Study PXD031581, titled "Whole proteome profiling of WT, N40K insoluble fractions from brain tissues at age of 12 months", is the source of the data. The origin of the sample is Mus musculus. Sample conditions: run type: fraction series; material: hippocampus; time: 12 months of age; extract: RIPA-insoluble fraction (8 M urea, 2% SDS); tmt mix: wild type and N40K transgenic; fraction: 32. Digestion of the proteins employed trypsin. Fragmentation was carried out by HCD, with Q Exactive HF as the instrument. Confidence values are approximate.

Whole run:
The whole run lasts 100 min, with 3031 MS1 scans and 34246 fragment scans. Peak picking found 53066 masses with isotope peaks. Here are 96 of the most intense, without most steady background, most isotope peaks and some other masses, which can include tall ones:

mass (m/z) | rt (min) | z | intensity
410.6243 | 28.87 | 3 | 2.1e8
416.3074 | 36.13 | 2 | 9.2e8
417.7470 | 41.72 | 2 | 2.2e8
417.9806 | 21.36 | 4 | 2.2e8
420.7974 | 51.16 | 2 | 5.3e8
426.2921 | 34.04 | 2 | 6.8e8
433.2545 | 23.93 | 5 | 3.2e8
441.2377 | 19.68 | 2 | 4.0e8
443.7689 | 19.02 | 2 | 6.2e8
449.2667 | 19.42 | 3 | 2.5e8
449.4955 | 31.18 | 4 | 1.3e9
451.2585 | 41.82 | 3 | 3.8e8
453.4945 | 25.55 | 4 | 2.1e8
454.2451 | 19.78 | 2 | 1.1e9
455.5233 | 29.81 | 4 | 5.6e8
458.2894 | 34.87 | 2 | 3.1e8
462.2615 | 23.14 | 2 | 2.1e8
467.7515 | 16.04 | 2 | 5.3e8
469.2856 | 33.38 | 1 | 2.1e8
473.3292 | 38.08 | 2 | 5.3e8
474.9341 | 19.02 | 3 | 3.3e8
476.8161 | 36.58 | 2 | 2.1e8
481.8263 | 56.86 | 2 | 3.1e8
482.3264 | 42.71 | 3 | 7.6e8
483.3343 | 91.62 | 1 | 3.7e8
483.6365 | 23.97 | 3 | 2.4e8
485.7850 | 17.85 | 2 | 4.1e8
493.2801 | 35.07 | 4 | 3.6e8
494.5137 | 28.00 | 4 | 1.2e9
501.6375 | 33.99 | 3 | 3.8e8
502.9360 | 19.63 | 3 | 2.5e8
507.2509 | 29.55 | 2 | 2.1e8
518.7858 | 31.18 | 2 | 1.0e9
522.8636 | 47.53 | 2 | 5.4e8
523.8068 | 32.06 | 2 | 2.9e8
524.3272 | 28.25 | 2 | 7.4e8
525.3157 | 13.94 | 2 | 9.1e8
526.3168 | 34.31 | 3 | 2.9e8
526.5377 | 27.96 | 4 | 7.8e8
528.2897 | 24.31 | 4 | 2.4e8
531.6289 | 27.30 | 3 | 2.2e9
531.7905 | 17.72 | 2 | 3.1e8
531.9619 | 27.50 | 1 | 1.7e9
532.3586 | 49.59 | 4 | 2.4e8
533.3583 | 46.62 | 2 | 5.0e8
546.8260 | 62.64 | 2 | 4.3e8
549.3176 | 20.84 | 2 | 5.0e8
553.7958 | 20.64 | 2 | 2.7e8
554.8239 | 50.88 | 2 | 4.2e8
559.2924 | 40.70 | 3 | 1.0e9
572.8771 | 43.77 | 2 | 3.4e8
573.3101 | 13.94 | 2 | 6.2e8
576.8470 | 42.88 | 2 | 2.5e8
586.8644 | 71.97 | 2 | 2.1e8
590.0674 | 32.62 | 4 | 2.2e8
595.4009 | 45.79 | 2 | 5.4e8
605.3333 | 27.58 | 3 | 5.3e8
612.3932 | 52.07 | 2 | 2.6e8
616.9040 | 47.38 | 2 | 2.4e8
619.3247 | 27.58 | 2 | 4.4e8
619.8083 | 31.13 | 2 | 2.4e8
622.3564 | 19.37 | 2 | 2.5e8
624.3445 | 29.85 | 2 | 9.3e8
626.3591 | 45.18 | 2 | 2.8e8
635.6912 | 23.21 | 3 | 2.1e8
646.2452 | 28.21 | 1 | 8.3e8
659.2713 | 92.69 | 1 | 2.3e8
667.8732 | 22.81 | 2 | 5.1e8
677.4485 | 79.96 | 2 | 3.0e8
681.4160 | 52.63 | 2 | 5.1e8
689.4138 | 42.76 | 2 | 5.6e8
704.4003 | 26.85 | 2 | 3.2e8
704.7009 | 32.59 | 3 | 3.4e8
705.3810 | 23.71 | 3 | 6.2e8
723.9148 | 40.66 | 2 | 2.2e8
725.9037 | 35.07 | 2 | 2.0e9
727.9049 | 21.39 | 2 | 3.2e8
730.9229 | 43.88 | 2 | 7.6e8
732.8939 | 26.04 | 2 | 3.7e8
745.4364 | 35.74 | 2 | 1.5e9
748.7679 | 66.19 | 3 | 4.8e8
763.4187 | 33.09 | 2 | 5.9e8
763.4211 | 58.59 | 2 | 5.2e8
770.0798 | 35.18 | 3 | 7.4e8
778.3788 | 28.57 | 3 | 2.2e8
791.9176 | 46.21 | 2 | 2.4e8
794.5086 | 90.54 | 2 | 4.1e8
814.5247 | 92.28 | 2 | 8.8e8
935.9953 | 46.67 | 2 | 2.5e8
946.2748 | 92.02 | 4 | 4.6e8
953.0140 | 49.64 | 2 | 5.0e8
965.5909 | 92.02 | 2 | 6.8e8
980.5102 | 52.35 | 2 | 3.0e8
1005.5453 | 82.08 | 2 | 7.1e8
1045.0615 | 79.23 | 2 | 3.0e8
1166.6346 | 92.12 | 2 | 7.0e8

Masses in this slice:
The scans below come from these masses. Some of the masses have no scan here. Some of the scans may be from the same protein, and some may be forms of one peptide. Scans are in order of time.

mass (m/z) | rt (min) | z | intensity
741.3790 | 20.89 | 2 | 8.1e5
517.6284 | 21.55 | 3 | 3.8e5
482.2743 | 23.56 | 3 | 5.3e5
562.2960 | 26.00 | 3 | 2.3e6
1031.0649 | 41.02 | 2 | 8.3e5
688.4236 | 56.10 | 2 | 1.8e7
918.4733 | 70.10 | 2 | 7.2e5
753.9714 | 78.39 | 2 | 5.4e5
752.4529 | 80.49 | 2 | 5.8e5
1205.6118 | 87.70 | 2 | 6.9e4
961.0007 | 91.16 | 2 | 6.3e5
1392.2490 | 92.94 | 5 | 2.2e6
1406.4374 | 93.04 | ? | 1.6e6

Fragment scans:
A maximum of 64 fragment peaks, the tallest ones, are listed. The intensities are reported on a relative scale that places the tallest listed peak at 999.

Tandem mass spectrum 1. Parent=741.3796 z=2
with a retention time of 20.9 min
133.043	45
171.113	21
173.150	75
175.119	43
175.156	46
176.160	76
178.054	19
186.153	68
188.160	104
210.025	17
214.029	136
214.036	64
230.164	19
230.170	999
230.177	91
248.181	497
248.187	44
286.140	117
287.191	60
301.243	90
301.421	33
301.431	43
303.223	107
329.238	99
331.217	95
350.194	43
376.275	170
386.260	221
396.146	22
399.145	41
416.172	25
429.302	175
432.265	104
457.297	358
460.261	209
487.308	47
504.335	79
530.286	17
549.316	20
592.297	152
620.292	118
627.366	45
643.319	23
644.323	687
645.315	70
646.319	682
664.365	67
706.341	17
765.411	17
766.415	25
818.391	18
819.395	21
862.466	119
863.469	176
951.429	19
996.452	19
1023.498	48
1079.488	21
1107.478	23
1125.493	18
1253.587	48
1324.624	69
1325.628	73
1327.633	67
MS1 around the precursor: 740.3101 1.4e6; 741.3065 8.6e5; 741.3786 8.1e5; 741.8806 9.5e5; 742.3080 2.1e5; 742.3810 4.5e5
ID: (tmt)-TEC(cam)PTC(cam)QK(tmt)
Match confidence: near certain, 99%
Source protein: WD repeat-containing protein 81 (Wdr81, Q5ND34)
Fragment annotation:
133.043	45 [immonium C(cam)]
171.113	21 [unknown]
173.150	75 [unknown]
175.119	43 [unknown]
175.156	46 [unknown]
176.160	76 [unknown]
178.054	19 [unknown]
186.153	68 [unknown]
188.160	104 [unknown]
210.025	17 [unknown]
214.029	136 [unknown]
214.036	64 [unknown]
230.164	19 [unknown]
230.170	999 [cleaved tag]
230.177	91 [unknown]
248.181	497 [unknown]
248.187	44 [unknown]
286.140	117 [unknown]
287.191	60 [unknown]
301.243	90 [unknown]
301.421	33 [unknown]
301.431	43 [unknown]
303.223	107 [a1]
329.238	99 [unknown]
331.217	95 [b1]
350.194	43 [unknown]
376.275	170 [y1]
386.260	221 [unknown]
396.146	22 [unknown]
399.145	41 [unknown]
416.172	25 [unknown]
429.302	175 [unknown]
432.265	104 [a2]
457.297	358 [unknown]
460.261	209 [b2]
487.308	47 [y2-NH3]
504.335	79 [y2]
530.286	17 [unknown]
549.316	20 [unknown]
592.297	152 [a3]
620.292	118 [b3]
627.366	45 [unknown]
643.319	23 [unknown]
644.323	687 [unknown]
645.315	70 [unknown]
646.319	682 [unknown]
664.365	67 [y3]
706.341	17 [unknown]
765.411	17 [y4]
766.415	25 [unknown]
818.391	18 [b5]
819.395	21 [unknown]
862.466	119 [y5]
863.469	176 [unknown]
951.429	19 [unknown]
996.452	19 [unknown]
1023.498	48 [unknown]
1079.488	21 [unknown]
1107.478	23 [unknown]
1125.493	18 [unknown]
1253.587	48 [unknown]
1324.624	69 [unknown]
1325.628	73 [unknown]
1327.633	67 [unknown]

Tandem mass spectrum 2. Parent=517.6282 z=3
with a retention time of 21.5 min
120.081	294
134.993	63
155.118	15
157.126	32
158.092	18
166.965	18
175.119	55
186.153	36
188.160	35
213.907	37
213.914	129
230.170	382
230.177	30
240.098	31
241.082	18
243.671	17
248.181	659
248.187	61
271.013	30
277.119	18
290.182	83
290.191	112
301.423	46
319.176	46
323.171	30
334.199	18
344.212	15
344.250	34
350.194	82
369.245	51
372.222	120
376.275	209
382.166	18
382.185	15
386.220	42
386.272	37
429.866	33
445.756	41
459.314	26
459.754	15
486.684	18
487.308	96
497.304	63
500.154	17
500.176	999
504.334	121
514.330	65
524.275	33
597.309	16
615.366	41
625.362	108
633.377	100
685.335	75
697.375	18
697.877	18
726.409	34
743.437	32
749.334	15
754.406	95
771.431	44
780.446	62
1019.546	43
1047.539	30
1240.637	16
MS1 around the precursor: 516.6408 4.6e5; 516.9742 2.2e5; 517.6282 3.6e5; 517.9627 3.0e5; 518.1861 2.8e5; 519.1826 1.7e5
ID: (tmt)-RQQEFEQK(tmt)
Match confidence: near certain, 99%
Source protein: Guanine nucleotide-binding protein-like 3-like protein (Gnl3l, Q6PGG6)
Fragment annotation:
120.081	294 [immonium F]
134.993	63 [unknown]
155.118	15 [unknown]
157.126	32 [unknown]
158.092	18 [unknown]
166.965	18 [unknown]
175.119	55 [unknown]
186.153	36 [unknown]
188.160	35 [unknown]
213.907	37 [unknown]
213.914	129 [unknown]
230.170	382 [cleaved tag]
230.177	30 [unknown]
240.098	31 [unknown]
241.082	18 [unknown]
243.671	17 [unknown]
248.181	659 [unknown]
248.187	61 [unknown]
271.013	30 [unknown]
277.119	18 [unknown]
290.182	83 [unknown]
290.191	112 [unknown]
301.423	46 [unknown]
319.176	46 [unknown]
323.171	30 [unknown]
334.199	18 [unknown]
344.212	15 [unknown]
344.250	34 [unknown]
350.194	82 [unknown]
369.245	51 [unknown]
372.222	120 [unknown]
376.275	209 [y1]
382.166	18 [unknown]
382.185	15 [unknown]
386.220	42 [b4++]
386.272	37 [b1]
429.866	33 [unknown]
445.756	41 [unknown]
459.314	26 [unknown]
459.754	15 [b5++]
486.684	18 [unknown]
487.308	96 [y2-NH3]
497.304	63 [b2-NH3]
500.154	17 [unknown]
500.176	999 [unknown]
504.334	121 [y2]
514.330	65 [b2]
524.275	33 [b6++]
597.309	16 [unknown]
615.366	41 [y3-H2O]
625.362	108 [b3-NH3]
633.377	100 [y3]
685.335	75 [unknown]
697.375	18 [unknown]
697.877	18 [unknown]
726.409	34 [unknown]
743.437	32 [a4]
749.334	15 [unknown]
754.406	95 [b4-NH3]
771.431	44 [b4]
780.446	62 [y4]
1019.546	43 [a6]
1047.539	30 [b6]
1240.637	16 [unknown]

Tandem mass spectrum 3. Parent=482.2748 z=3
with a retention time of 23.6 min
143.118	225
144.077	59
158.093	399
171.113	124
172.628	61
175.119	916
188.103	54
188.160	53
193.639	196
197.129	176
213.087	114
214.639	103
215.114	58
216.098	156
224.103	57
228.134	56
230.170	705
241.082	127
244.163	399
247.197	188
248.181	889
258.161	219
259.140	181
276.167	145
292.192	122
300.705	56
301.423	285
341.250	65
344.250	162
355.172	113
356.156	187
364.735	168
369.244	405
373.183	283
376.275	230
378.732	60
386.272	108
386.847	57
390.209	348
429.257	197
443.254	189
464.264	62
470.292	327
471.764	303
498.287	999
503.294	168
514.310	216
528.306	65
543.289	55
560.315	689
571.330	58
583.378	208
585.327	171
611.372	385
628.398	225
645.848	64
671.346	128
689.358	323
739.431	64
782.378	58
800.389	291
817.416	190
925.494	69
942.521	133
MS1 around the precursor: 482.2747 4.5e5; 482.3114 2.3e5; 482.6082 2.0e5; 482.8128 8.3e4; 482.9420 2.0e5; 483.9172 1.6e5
ID: (tmt)-REIQEGLNTR
Match confidence: near certain, 99%
Source protein: V-type proton ATPase 116 kDa subunit a 2 (Atp6v0a2, P15920)
Fragment annotation:
143.118	225 [GL-CO internal]
144.077	59 [unknown]
158.093	399 [y1-NH3]
171.113	124 [GL internal]
172.628	61 [unknown]
175.119	916 [y1]
188.103	54 [NT-CO internal]
188.160	53 [unknown]
193.639	196 [b1++]
197.129	176 [unknown]
213.087	114 [unknown]
214.639	103 [unknown]
215.114	58 [unknown]
216.098	156 [NT internal]
224.103	57 [unknown]
228.134	56 [LN internal]
230.170	705 [cleaved tag]
241.082	127 [unknown]
244.163	399 [unknown]
247.197	188 [unknown]
248.181	889 [unknown]
258.161	219 [b2++]
259.140	181 [y2-NH3]
276.167	145 [y2]
292.192	122 [unknown]
300.705	56 [unknown]
301.423	285 [unknown]
341.250	65 [unknown]
344.250	162 [unknown]
355.172	113 [unknown]
356.156	187 [unknown]
364.735	168 [unknown]
369.244	405 [unknown]
373.183	283 [y3-NH3]
376.275	230 [unknown]
378.732	60 [b4++]
386.272	108 [b1]
386.847	57 [unknown]
390.209	348 [y3]
429.257	197 [unknown]
443.254	189 [b5++]
464.264	62 [unknown]
470.292	327 [unknown]
471.764	303 [b6++]
498.287	999 [b2-NH3]
503.294	168 [y4]
514.310	216 [unknown]
528.306	65 [b7++]
543.289	55 [y5-NH3]
560.315	689 [y5]
571.330	58 [unknown]
583.378	208 [unknown]
585.327	171 [b8++]
611.372	385 [b3-NH3]
628.398	225 [b3]
645.848	64 [unknown]
671.346	128 [y6-H2O]
689.358	323 [y6]
739.431	64 [b4-NH3]
782.378	58 [unknown]
800.389	291 [y7-NH3]
817.416	190 [y7]
925.494	69 [b6-NH3]
942.521	133 [b6]

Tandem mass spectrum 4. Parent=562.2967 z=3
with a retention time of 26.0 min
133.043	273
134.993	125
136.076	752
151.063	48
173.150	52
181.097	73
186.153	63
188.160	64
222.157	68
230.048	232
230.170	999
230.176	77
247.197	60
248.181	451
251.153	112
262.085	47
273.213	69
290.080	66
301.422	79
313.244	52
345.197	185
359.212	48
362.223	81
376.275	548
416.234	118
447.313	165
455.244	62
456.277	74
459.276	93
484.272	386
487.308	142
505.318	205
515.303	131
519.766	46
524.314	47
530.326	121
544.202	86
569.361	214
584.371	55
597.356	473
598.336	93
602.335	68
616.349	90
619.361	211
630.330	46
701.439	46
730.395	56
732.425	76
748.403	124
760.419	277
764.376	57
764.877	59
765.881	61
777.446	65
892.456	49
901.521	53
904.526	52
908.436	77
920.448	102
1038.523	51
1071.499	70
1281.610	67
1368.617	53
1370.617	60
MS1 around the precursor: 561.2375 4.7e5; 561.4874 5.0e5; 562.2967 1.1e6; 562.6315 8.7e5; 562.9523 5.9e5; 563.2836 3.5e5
ID: (tmt)-DRLYC(cam)ENEK(tmt)
Match confidence: near certain, 99%
Source protein: Isoleucine--tRNA ligase, mitochondrial (Iars2, Q8BIJ6)
Fragment annotation:
133.043	273 [immonium C(cam)]
134.993	125 [unknown]
136.076	752 [immonium Y]
151.063	48 [unknown]
173.150	52 [unknown]
181.097	73 [unknown]
186.153	63 [unknown]
188.160	64 [unknown]
222.157	68 [unknown]
230.048	232 [unknown]
230.170	999 [cleaved tag]
230.176	77 [unknown]
247.197	60 [unknown]
248.181	451 [unknown]
251.153	112 [b2++]
262.085	47 [C(cam)E-CO internal]
273.213	69 [unknown]
290.080	66 [C(cam)E internal]
301.422	79 [unknown]
313.244	52 [unknown]
345.197	185 [b1]
359.212	48 [unknown]
362.223	81 [unknown]
376.275	548 [y1]
416.234	118 [unknown]
447.313	165 [unknown]
455.244	62 [unknown]
456.277	74 [unknown]
459.276	93 [unknown]
484.272	386 [b2-NH3]
487.308	142 [y2-H2O]
505.318	205 [y2]
515.303	131 [unknown]
519.766	46 [unknown]
524.314	47 [unknown]
530.326	121 [unknown]
544.202	86 [unknown]
569.361	214 [unknown]
584.371	55 [unknown]
597.356	473 [b3-NH3]
598.336	93 [unknown]
602.335	68 [y3-NH3]
616.349	90 [unknown]
619.361	211 [y3]
630.330	46 [unknown]
701.439	46 [unknown]
730.395	56 [y4-H2O]
732.425	76 [unknown]
748.403	124 [y4]
760.419	277 [b4-NH3]
764.376	57 [unknown]
764.877	59 [unknown]
765.881	61 [unknown]
777.446	65 [b4]
892.456	49 [unknown]
901.521	53 [unknown]
904.526	52 [unknown]
908.436	77 [y5]
920.448	102 [b5-NH3]
1038.523	51 [unknown]
1071.499	70 [y6]
1281.610	67 [unknown]
1368.617	53 [unknown]
1370.617	60 [unknown]

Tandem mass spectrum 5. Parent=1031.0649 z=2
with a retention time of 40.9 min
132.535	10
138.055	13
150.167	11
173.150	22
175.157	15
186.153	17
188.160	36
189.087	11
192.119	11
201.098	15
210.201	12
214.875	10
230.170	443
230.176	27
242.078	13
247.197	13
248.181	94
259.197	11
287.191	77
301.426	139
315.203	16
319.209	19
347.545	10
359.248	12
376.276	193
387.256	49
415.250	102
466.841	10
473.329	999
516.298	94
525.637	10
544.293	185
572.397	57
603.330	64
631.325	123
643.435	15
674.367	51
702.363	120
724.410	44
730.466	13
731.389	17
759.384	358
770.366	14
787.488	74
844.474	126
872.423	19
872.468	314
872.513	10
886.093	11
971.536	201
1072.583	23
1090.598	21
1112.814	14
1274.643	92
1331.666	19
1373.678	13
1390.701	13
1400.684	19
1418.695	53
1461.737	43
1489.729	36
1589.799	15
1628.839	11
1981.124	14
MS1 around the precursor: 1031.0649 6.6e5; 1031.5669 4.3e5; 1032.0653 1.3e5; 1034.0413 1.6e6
ID: (tmt)-GQESAGIVTSDGSAVPK(tmt)
Match confidence: near certain, 99%
Source protein: Amidophosphoribosyltransferase (Ppat, Q8CIH9)
Fragment annotation:
132.535	10 [unknown]
138.055	13 [unknown]
150.167	11 [unknown]
173.150	22 [unknown]
175.157	15 [unknown]
186.153	17 [unknown]
188.160	36 [unknown]
189.087	11 [TS internal]
192.119	11 [unknown]
201.098	15 [unknown]
210.201	12 [unknown]
214.875	10 [unknown]
230.170	443 [cleaved tag]
230.176	27 [unknown]
242.078	13 [unknown]
247.197	13 [unknown]
248.181	94 [unknown]
259.197	11 [a1]
287.191	77 [b1]
301.426	139 [unknown]
315.203	16 [unknown]
319.209	19 [unknown]
347.545	10 [unknown]
359.248	12 [y1-NH3]
376.276	193 [y1]
387.256	49 [a2]
415.250	102 [b2]
466.841	10 [unknown]
473.329	999 [y2]
516.298	94 [a3]
525.637	10 [unknown]
544.293	185 [b3]
572.397	57 [y3]
603.330	64 [a4]
631.325	123 [b4]
643.435	15 [y4]
674.367	51 [a5]
702.363	120 [b5]
724.410	44 [unknown]
730.466	13 [y5]
731.389	17 [a6]
759.384	358 [b6]
770.366	14 [unknown]
787.488	74 [y6]
844.474	126 [a7]
872.423	19 [unknown]
872.468	314 [b7]
872.513	10 [unknown]
886.093	11 [unknown]
971.536	201 [b8]
1072.583	23 [b9]
1090.598	21 [y9]
1112.814	14 [unknown]
1274.643	92 [b11]
1331.666	19 [b12]
1373.678	13 [unknown]
1390.701	13 [a13]
1400.684	19 [b13-H2O]
1418.695	53 [b13]
1461.737	43 [a14]
1489.729	36 [b14]
1589.799	15 [unknown]
1628.839	11 [unknown]
1981.124	14 [unknown]

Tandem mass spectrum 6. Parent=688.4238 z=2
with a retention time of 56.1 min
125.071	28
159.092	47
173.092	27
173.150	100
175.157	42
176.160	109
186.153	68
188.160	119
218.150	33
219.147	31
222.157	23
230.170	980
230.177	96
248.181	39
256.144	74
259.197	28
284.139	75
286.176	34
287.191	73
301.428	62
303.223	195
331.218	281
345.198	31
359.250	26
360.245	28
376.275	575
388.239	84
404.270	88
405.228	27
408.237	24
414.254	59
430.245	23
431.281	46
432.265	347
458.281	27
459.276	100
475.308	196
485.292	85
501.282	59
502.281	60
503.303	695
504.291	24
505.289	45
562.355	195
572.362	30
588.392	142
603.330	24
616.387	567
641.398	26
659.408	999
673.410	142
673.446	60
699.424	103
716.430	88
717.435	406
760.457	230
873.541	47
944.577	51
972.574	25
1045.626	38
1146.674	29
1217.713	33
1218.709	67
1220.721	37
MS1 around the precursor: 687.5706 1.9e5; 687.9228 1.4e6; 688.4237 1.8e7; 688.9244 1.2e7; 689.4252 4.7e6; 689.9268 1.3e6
ID: (tmt)-TTALTPWK(tmt)
Match confidence: near certain, 99%
Source protein: Neurotrimin (Ntm, F6RQ26)
Fragment annotation:
125.071	28 [unknown]
159.092	47 [immonium W]
173.092	27 [TA internal]
173.150	100 [unknown]
175.157	42 [unknown]
176.160	109 [unknown]
186.153	68 [unknown]
188.160	119 [unknown]
218.150	33 [unknown]
219.147	31 [unknown]
222.157	23 [unknown]
230.170	980 [cleaved tag]
230.177	96 [unknown]
248.181	39 [unknown]
256.144	74 [PW-CO internal]
259.197	28 [unknown]
284.139	75 [PW internal]
286.176	34 [TAL internal]
287.191	73 [unknown]
301.428	62 [unknown]
303.223	195 [a1]
331.218	281 [b1]
345.198	31 [unknown]
359.250	26 [y1-NH3]
360.245	28 [unknown]
376.275	575 [y1]
388.239	84 [unknown]
404.270	88 [a2]
405.228	27 [unknown]
408.237	24 [unknown]
414.254	59 [b2-H2O]
430.245	23 [unknown]
431.281	46 [unknown]
432.265	347 [b2]
458.281	27 [unknown]
459.276	100 [unknown]
475.308	196 [a3]
485.292	85 [b3-H2O]
501.282	59 [unknown]
502.281	60 [unknown]
503.303	695 [b3]
504.291	24 [unknown]
505.289	45 [unknown]
562.355	195 [y2]
572.362	30 [unknown]
588.392	142 [a4]
603.330	24 [unknown]
616.387	567 [b4]
641.398	26 [y3-H2O]
659.408	999 [y3]
673.410	142 [unknown]
673.446	60 [unknown]
699.424	103 [b5-H2O]
716.430	88 [unknown]
717.435	406 [b5]
760.457	230 [y4]
873.541	47 [y5]
944.577	51 [y6]
972.574	25 [unknown]
1045.626	38 [y7]
1146.674	29 [unknown]
1217.713	33 [unknown]
1218.709	67 [unknown]
1220.721	37 [unknown]

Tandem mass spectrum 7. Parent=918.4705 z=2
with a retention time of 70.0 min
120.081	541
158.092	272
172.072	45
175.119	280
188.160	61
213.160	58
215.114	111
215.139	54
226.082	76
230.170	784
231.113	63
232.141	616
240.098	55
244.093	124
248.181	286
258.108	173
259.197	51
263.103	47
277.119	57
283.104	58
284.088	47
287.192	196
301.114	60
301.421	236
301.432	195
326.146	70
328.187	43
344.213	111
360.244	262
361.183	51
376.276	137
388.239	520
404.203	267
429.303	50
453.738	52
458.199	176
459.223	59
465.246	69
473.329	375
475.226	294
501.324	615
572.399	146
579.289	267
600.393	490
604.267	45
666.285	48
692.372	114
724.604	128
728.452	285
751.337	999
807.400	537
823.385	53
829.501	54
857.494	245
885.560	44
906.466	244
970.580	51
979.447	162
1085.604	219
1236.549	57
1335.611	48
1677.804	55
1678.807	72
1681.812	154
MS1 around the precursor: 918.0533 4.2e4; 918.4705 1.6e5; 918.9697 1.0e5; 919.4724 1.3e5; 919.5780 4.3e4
ID: (tmt)-GTLVQELDFENEGR
Match confidence: near certain, 99%
Source protein: Uncharacterized aarF domain-containing protein kinase 5 (Adck5, Q80V03)
Fragment annotation:
120.081	541 [immonium F]
158.092	272 [y1-NH3]
172.072	45 [unknown]
175.119	280 [y1]
188.160	61 [unknown]
213.160	58 [LV internal]
215.114	111 [y2-NH3]
215.139	54 [TL internal]
226.082	76 [EN-H2O internal]
230.170	784 [cleaved tag]
231.113	63 [unknown]
232.141	616 [y2]
240.098	55 [QE-H2O internal]
244.093	124 [EN internal]
248.181	286 [unknown]
258.108	173 [QE internal]
259.197	51 [a1]
263.103	47 [DF internal]
277.119	57 [FE internal]
283.104	58 [NEG-H2O internal]
284.088	47 [unknown]
287.192	196 [b1]
301.114	60 [NEG internal]
301.421	236 [unknown]
301.432	195 [unknown]
326.146	70 [unknown]
328.187	43 [unknown]
344.213	111 [unknown]
360.244	262 [a2]
361.183	51 [y3]
376.276	137 [unknown]
388.239	520 [b2]
404.203	267 [unknown]
429.303	50 [unknown]
453.738	52 [unknown]
458.199	176 [y4-NH3]
459.223	59 [unknown]
465.246	69 [unknown]
473.329	375 [a3]
475.226	294 [y4]
501.324	615 [b3]
572.399	146 [a4]
579.289	267 [unknown]
600.393	490 [b4]
604.267	45 [y5]
666.285	48 [unknown]
692.372	114 [unknown]
724.604	128 [unknown]
728.452	285 [b5]
751.337	999 [y6]
807.400	537 [unknown]
823.385	53 [unknown]
829.501	54 [a6]
857.494	245 [b6]
885.560	44 [unknown]
906.466	244 [unknown]
970.580	51 [b7]
979.447	162 [y8]
1085.604	219 [b8]
1236.549	57 [y10]
1335.611	48 [y11]
1677.804	55 [unknown]
1678.807	72 [unknown]
1681.812	154 [unknown]

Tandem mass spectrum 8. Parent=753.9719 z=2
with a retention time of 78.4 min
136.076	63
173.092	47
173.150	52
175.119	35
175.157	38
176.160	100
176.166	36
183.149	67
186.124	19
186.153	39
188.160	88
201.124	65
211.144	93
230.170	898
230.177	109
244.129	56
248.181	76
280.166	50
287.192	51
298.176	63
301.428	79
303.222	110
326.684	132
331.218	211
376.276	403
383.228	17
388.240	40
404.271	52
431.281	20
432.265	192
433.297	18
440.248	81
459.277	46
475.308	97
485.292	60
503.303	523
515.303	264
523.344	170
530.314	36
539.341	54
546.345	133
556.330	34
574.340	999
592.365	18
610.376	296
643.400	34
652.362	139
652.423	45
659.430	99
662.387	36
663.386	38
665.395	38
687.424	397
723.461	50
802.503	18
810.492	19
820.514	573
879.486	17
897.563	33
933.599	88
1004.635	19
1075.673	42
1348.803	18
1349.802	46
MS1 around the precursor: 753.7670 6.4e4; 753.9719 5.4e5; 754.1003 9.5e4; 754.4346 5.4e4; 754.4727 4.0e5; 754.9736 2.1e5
ID: (tmt)-TTAALPLSFK(tmt)
Match confidence: near certain, 99%
Source protein: Muscarinic acetylcholine receptor M3 (Chrm3, Q9ERZ3)
Fragment annotation:
136.076	63 [unknown]
173.092	47 [TA internal]
173.150	52 [unknown]
175.119	35 [unknown]
175.157	38 [unknown]
176.160	100 [unknown]
176.166	36 [unknown]
183.149	67 [LP-CO internal]
186.124	19 [unknown]
186.153	39 [unknown]
188.160	88 [unknown]
201.124	65 [LS internal]
211.144	93 [LP internal]
230.170	898 [cleaved tag]
230.177	109 [unknown]
244.129	56 [TAA internal]
248.181	76 [unknown]
280.166	50 [PLS-H2O internal]
287.192	51 [unknown]
298.176	63 [PLS internal]
301.428	79 [unknown]
303.222	110 [a1]
326.684	132 [unknown]
331.218	211 [b1]
376.276	403 [y1]
383.228	17 [unknown]
388.240	40 [unknown]
404.271	52 [a2]
431.281	20 [unknown]
432.265	192 [b2]
433.297	18 [unknown]
440.248	81 [unknown]
459.277	46 [unknown]
475.308	97 [a3]
485.292	60 [b3-H2O]
503.303	523 [b3]
515.303	264 [unknown]
523.344	170 [y2]
530.314	36 [unknown]
539.341	54 [unknown]
546.345	133 [a4]
556.330	34 [b4-H2O]
574.340	999 [b4]
592.365	18 [y3-H2O]
610.376	296 [y3]
643.400	34 [unknown]
652.362	139 [unknown]
652.423	45 [unknown]
659.430	99 [a5]
662.387	36 [unknown]
663.386	38 [unknown]
665.395	38 [unknown]
687.424	397 [b5]
723.461	50 [y4]
802.503	18 [y5-H2O]
810.492	19 [unknown]
820.514	573 [y5]
879.486	17 [unknown]
897.563	33 [b7]
933.599	88 [y6]
1004.635	19 [y7]
1075.673	42 [y8]
1348.803	18 [unknown]
1349.802	46 [unknown]

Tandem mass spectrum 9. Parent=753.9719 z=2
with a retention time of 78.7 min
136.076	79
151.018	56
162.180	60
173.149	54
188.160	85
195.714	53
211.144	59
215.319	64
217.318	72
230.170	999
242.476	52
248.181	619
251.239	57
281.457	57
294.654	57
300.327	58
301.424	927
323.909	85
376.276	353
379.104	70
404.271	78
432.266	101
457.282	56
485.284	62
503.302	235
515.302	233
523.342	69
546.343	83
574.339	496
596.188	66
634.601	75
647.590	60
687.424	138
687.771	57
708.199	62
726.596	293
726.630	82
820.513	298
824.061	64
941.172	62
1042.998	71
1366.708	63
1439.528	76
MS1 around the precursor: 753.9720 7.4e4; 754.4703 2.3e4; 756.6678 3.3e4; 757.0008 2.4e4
Same precursor as scan 8 and at about the same time. The peaks in common include that scan's b2, b3, b4, b5, y1, y2 and y5.
ID: (tmt)-TTAALPLSFK(tmt)
Match confidence: near certain, 99%
Source protein: Muscarinic acetylcholine receptor M3 (Chrm3, Q9ERZ3)
Fragment annotation:
136.076	79 [unknown]
151.018	56 [unknown]
162.180	60 [unknown]
173.149	54 [unknown]
188.160	85 [unknown]
195.714	53 [unknown]
211.144	59 [unknown]
215.319	64 [unknown]
217.318	72 [unknown]
230.170	999 [cleaved tag]
242.476	52 [unknown]
248.181	619 [unknown]
251.239	57 [unknown]
281.457	57 [unknown]
294.654	57 [unknown]
300.327	58 [unknown]
301.424	927 [unknown]
323.909	85 [unknown]
376.276	353 [y1]
379.104	70 [unknown]
404.271	78 [a2]
432.266	101 [b2]
457.282	56 [unknown]
485.284	62 [unknown]
503.302	235 [b3]
515.302	233 [unknown]
523.342	69 [y2]
546.343	83 [a4]
574.339	496 [b4]
596.188	66 [unknown]
634.601	75 [unknown]
647.590	60 [unknown]
687.424	138 [b5]
687.771	57 [unknown]
708.199	62 [unknown]
726.596	293 [unknown]
726.630	82 [unknown]
820.513	298 [y5]
824.061	64 [unknown]
941.172	62 [unknown]
1042.998	71 [unknown]
1366.708	63 [unknown]
1439.528	76 [unknown]

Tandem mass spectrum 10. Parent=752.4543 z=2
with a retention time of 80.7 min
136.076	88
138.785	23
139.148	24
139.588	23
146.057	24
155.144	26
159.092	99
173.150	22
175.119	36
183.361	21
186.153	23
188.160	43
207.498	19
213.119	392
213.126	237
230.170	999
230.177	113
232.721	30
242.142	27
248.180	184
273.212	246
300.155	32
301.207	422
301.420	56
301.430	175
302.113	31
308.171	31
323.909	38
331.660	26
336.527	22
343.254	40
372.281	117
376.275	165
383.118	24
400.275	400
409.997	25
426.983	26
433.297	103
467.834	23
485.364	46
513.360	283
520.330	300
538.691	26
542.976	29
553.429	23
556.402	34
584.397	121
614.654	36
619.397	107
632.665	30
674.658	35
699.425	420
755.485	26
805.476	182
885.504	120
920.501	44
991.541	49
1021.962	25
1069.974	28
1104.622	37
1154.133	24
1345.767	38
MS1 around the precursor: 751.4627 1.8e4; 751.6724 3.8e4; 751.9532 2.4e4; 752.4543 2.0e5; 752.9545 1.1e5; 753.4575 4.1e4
ID: (tmt)-AVLADWVSGK(tmt)
Match confidence: near certain, 99%
Source protein: Guanine nucleotide-binding protein-like 3-like protein (Gnl3l, Q6PGG6)
Fragment annotation:
136.076	88 [unknown]
138.785	23 [unknown]
139.148	24 [unknown]
139.588	23 [unknown]
146.057	24 [unknown]
155.144	26 [unknown]
159.092	99 [immonium W]
173.150	22 [unknown]
175.119	36 [unknown]
183.361	21 [unknown]
186.153	23 [unknown]
188.160	43 [unknown]
207.498	19 [unknown]
213.119	392 [unknown]
213.126	237 [unknown]
230.170	999 [cleaved tag]
230.177	113 [unknown]
232.721	30 [unknown]
242.142	27 [unknown]
248.180	184 [unknown]
273.212	246 [a1]
300.155	32 [LAD internal]
301.207	422 [b1]
301.420	56 [unknown]
301.430	175 [unknown]
302.113	31 [DW internal]
308.171	31 [unknown]
323.909	38 [unknown]
331.660	26 [unknown]
336.527	22 [unknown]
343.254	40 [unknown]
372.281	117 [a2]
376.275	165 [y1]
383.118	24 [unknown]
400.275	400 [b2]
409.997	25 [unknown]
426.983	26 [unknown]
433.297	103 [y2]
467.834	23 [unknown]
485.364	46 [a3]
513.360	283 [b3]
520.330	300 [y3]
538.691	26 [unknown]
542.976	29 [unknown]
553.429	23 [unknown]
556.402	34 [a4]
584.397	121 [b4]
614.654	36 [unknown]
619.397	107 [y4]
632.665	30 [unknown]
674.658	35 [unknown]
699.425	420 [b5]
755.485	26 [unknown]
805.476	182 [y5]
885.504	120 [b6]
920.501	44 [y6]
991.541	49 [y7]
1021.962	25 [unknown]
1069.974	28 [unknown]
1104.622	37 [y8]
1154.133	24 [unknown]
1345.767	38 [unknown]

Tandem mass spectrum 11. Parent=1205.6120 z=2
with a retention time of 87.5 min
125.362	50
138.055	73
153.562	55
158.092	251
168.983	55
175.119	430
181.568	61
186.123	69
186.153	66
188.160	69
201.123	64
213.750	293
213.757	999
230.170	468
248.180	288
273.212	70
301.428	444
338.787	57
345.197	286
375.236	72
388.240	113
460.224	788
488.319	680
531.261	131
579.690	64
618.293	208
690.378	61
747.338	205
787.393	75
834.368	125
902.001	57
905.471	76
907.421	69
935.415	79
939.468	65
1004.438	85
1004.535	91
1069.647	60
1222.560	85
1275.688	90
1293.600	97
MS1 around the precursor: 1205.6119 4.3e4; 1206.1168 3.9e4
ID: (tmt)-DDASESTSLSALVTNSDLSLR
Match confidence: near certain, 99%
Source protein: FGFR1 oncogene partner 2 homolog (Fgfr1op2, Q9CRA9)
Fragment annotation:
125.362	50 [unknown]
138.055	73 [unknown]
153.562	55 [unknown]
158.092	251 [y1-NH3]
168.983	55 [unknown]
175.119	430 [y1]
181.568	61 [unknown]
186.123	69 [unknown]
186.153	66 [unknown]
188.160	69 [unknown]
201.123	64 [SL internal]
213.750	293 [unknown]
213.757	999 [unknown]
230.170	468 [cleaved tag]
248.180	288 [unknown]
273.212	70 [unknown]
301.428	444 [unknown]
338.787	57 [unknown]
345.197	286 [b1]
375.236	72 [y3]
388.240	113 [unknown]
460.224	788 [b2]
488.319	680 [y4]
531.261	131 [b3]
579.690	64 [unknown]
618.293	208 [b4]
690.378	61 [y6]
747.338	205 [b5]
787.393	75 [y7-NH3]
834.368	125 [b6]
902.001	57 [unknown]
905.471	76 [y8]
907.421	69 [a7]
935.415	79 [b7]
939.468	65 [unknown]
1004.438	85 [b8-H2O]
1004.535	91 [y9]
1069.647	60 [unknown]
1222.560	85 [b10]
1275.688	90 [y12]
1293.600	97 [b11]

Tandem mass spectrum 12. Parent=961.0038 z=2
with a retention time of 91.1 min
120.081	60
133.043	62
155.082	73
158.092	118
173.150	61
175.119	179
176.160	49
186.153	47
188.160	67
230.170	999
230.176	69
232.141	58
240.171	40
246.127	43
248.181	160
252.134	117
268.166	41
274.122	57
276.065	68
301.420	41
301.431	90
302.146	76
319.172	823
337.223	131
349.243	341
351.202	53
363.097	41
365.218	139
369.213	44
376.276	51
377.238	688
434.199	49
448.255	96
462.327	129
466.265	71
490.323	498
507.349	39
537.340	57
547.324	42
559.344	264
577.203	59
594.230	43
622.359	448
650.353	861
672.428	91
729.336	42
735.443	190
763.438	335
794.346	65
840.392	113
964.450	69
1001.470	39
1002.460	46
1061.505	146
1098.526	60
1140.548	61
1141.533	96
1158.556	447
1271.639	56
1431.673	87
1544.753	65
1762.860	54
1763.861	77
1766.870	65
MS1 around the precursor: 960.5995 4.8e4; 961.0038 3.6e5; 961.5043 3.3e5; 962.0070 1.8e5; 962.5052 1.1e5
ID: (tmt)-FLC(cam)LPPGITVC(cam)DSGR
Match confidence: near certain, 99%
Source protein: Vacuolar protein sorting-associated protein 11 homolog (Vps11, Q91W86)
Fragment annotation:
120.081	60 [immonium F]
133.043	62 [immonium C(cam)]
155.082	73 [PG internal]
158.092	118 [y1-NH3]
173.150	61 [unknown]
175.119	179 [y1]
176.160	49 [unknown]
186.153	47 [unknown]
188.160	67 [unknown]
230.170	999 [cleaved tag]
230.176	69 [unknown]
232.141	58 [y2]
240.171	40 [unknown]
246.127	43 [LC(cam)-CO internal]
248.181	160 [unknown]
252.134	117 [PPG internal]
268.166	41 [PGI internal]
274.122	57 [LC(cam) internal]
276.065	68 [C(cam)D internal]
301.420	41 [unknown]
301.431	90 [unknown]
302.146	76 [y3-NH3]
319.172	823 [y3]
337.223	131 [unknown]
349.243	341 [a1]
351.202	53 [unknown]
363.097	41 [C(cam)DS internal]
365.218	139 [LPPG internal]
369.213	44 [PGIT internal]
376.276	51 [unknown]
377.238	688 [b1]
434.199	49 [y4]
448.255	96 [unknown]
462.327	129 [a2]
466.265	71 [PPGIT internal]
490.323	498 [b2]
507.349	39 [unknown]
537.340	57 [unknown]
547.324	42 [unknown]
559.344	264 [unknown]
577.203	59 [y5-NH3]
594.230	43 [y5]
622.359	448 [a3]
650.353	861 [b3]
672.428	91 [unknown]
729.336	42 [unknown]
735.443	190 [a4]
763.438	335 [b4]
794.346	65 [y7]
840.392	113 [unknown]
964.450	69 [y9]
1001.470	39 [unknown]
1002.460	46 [unknown]
1061.505	146 [y10]
1098.526	60 [unknown]
1140.548	61 [y11-H2O]
1141.533	96 [y11-NH3]
1158.556	447 [y11]
1271.639	56 [y12]
1431.673	87 [y13]
1544.753	65 [y14]
1762.860	54 [unknown]
1763.861	77 [unknown]
1766.870	65 [unknown]

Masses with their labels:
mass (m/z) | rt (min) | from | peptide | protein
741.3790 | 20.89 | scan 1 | (tmt)-TEC(cam)PTC(cam)QK(tmt) | Wdr81
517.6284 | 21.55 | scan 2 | (tmt)-RQQEFEQK(tmt) | Gnl3l
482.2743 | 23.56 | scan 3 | (tmt)-REIQEGLNTR | Atp6v0a2
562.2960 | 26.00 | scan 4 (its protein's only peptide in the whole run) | (tmt)-DRLYC(cam)ENEK(tmt) | Iars2 (rests on one peptide)
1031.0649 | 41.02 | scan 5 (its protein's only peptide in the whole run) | (tmt)-GQESAGIVTSDGSAVPK(tmt) | Ppat (rests on one peptide)
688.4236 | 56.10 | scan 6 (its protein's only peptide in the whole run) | (tmt)-TTALTPWK(tmt) | Ntm (rests on one peptide)
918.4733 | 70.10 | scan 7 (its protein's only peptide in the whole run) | (tmt)-GTLVQELDFENEGR | Adck5 (rests on one peptide)
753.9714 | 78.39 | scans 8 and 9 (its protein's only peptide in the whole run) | (tmt)-TTAALPLSFK(tmt) | Chrm3 (rests on one peptide)
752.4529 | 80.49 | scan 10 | (tmt)-AVLADWVSGK(tmt) | Gnl3l
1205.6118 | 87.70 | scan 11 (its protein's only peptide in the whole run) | (tmt)-DDASESTSLSALVTNSDLSLR | Fgfr1op2 (rests on one peptide)
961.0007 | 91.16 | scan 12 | (tmt)-FLC(cam)LPPGITVC(cam)DSGR | Vps11
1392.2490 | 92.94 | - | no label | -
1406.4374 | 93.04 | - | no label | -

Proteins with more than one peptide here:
- Scans 2 and 10: 2 peptides of Guanine nucleotide-binding protein-like 3-like protein (Gnl3l, Q6PGG6). These scans cover residues 88-95 and 381-390 of its 577 residues.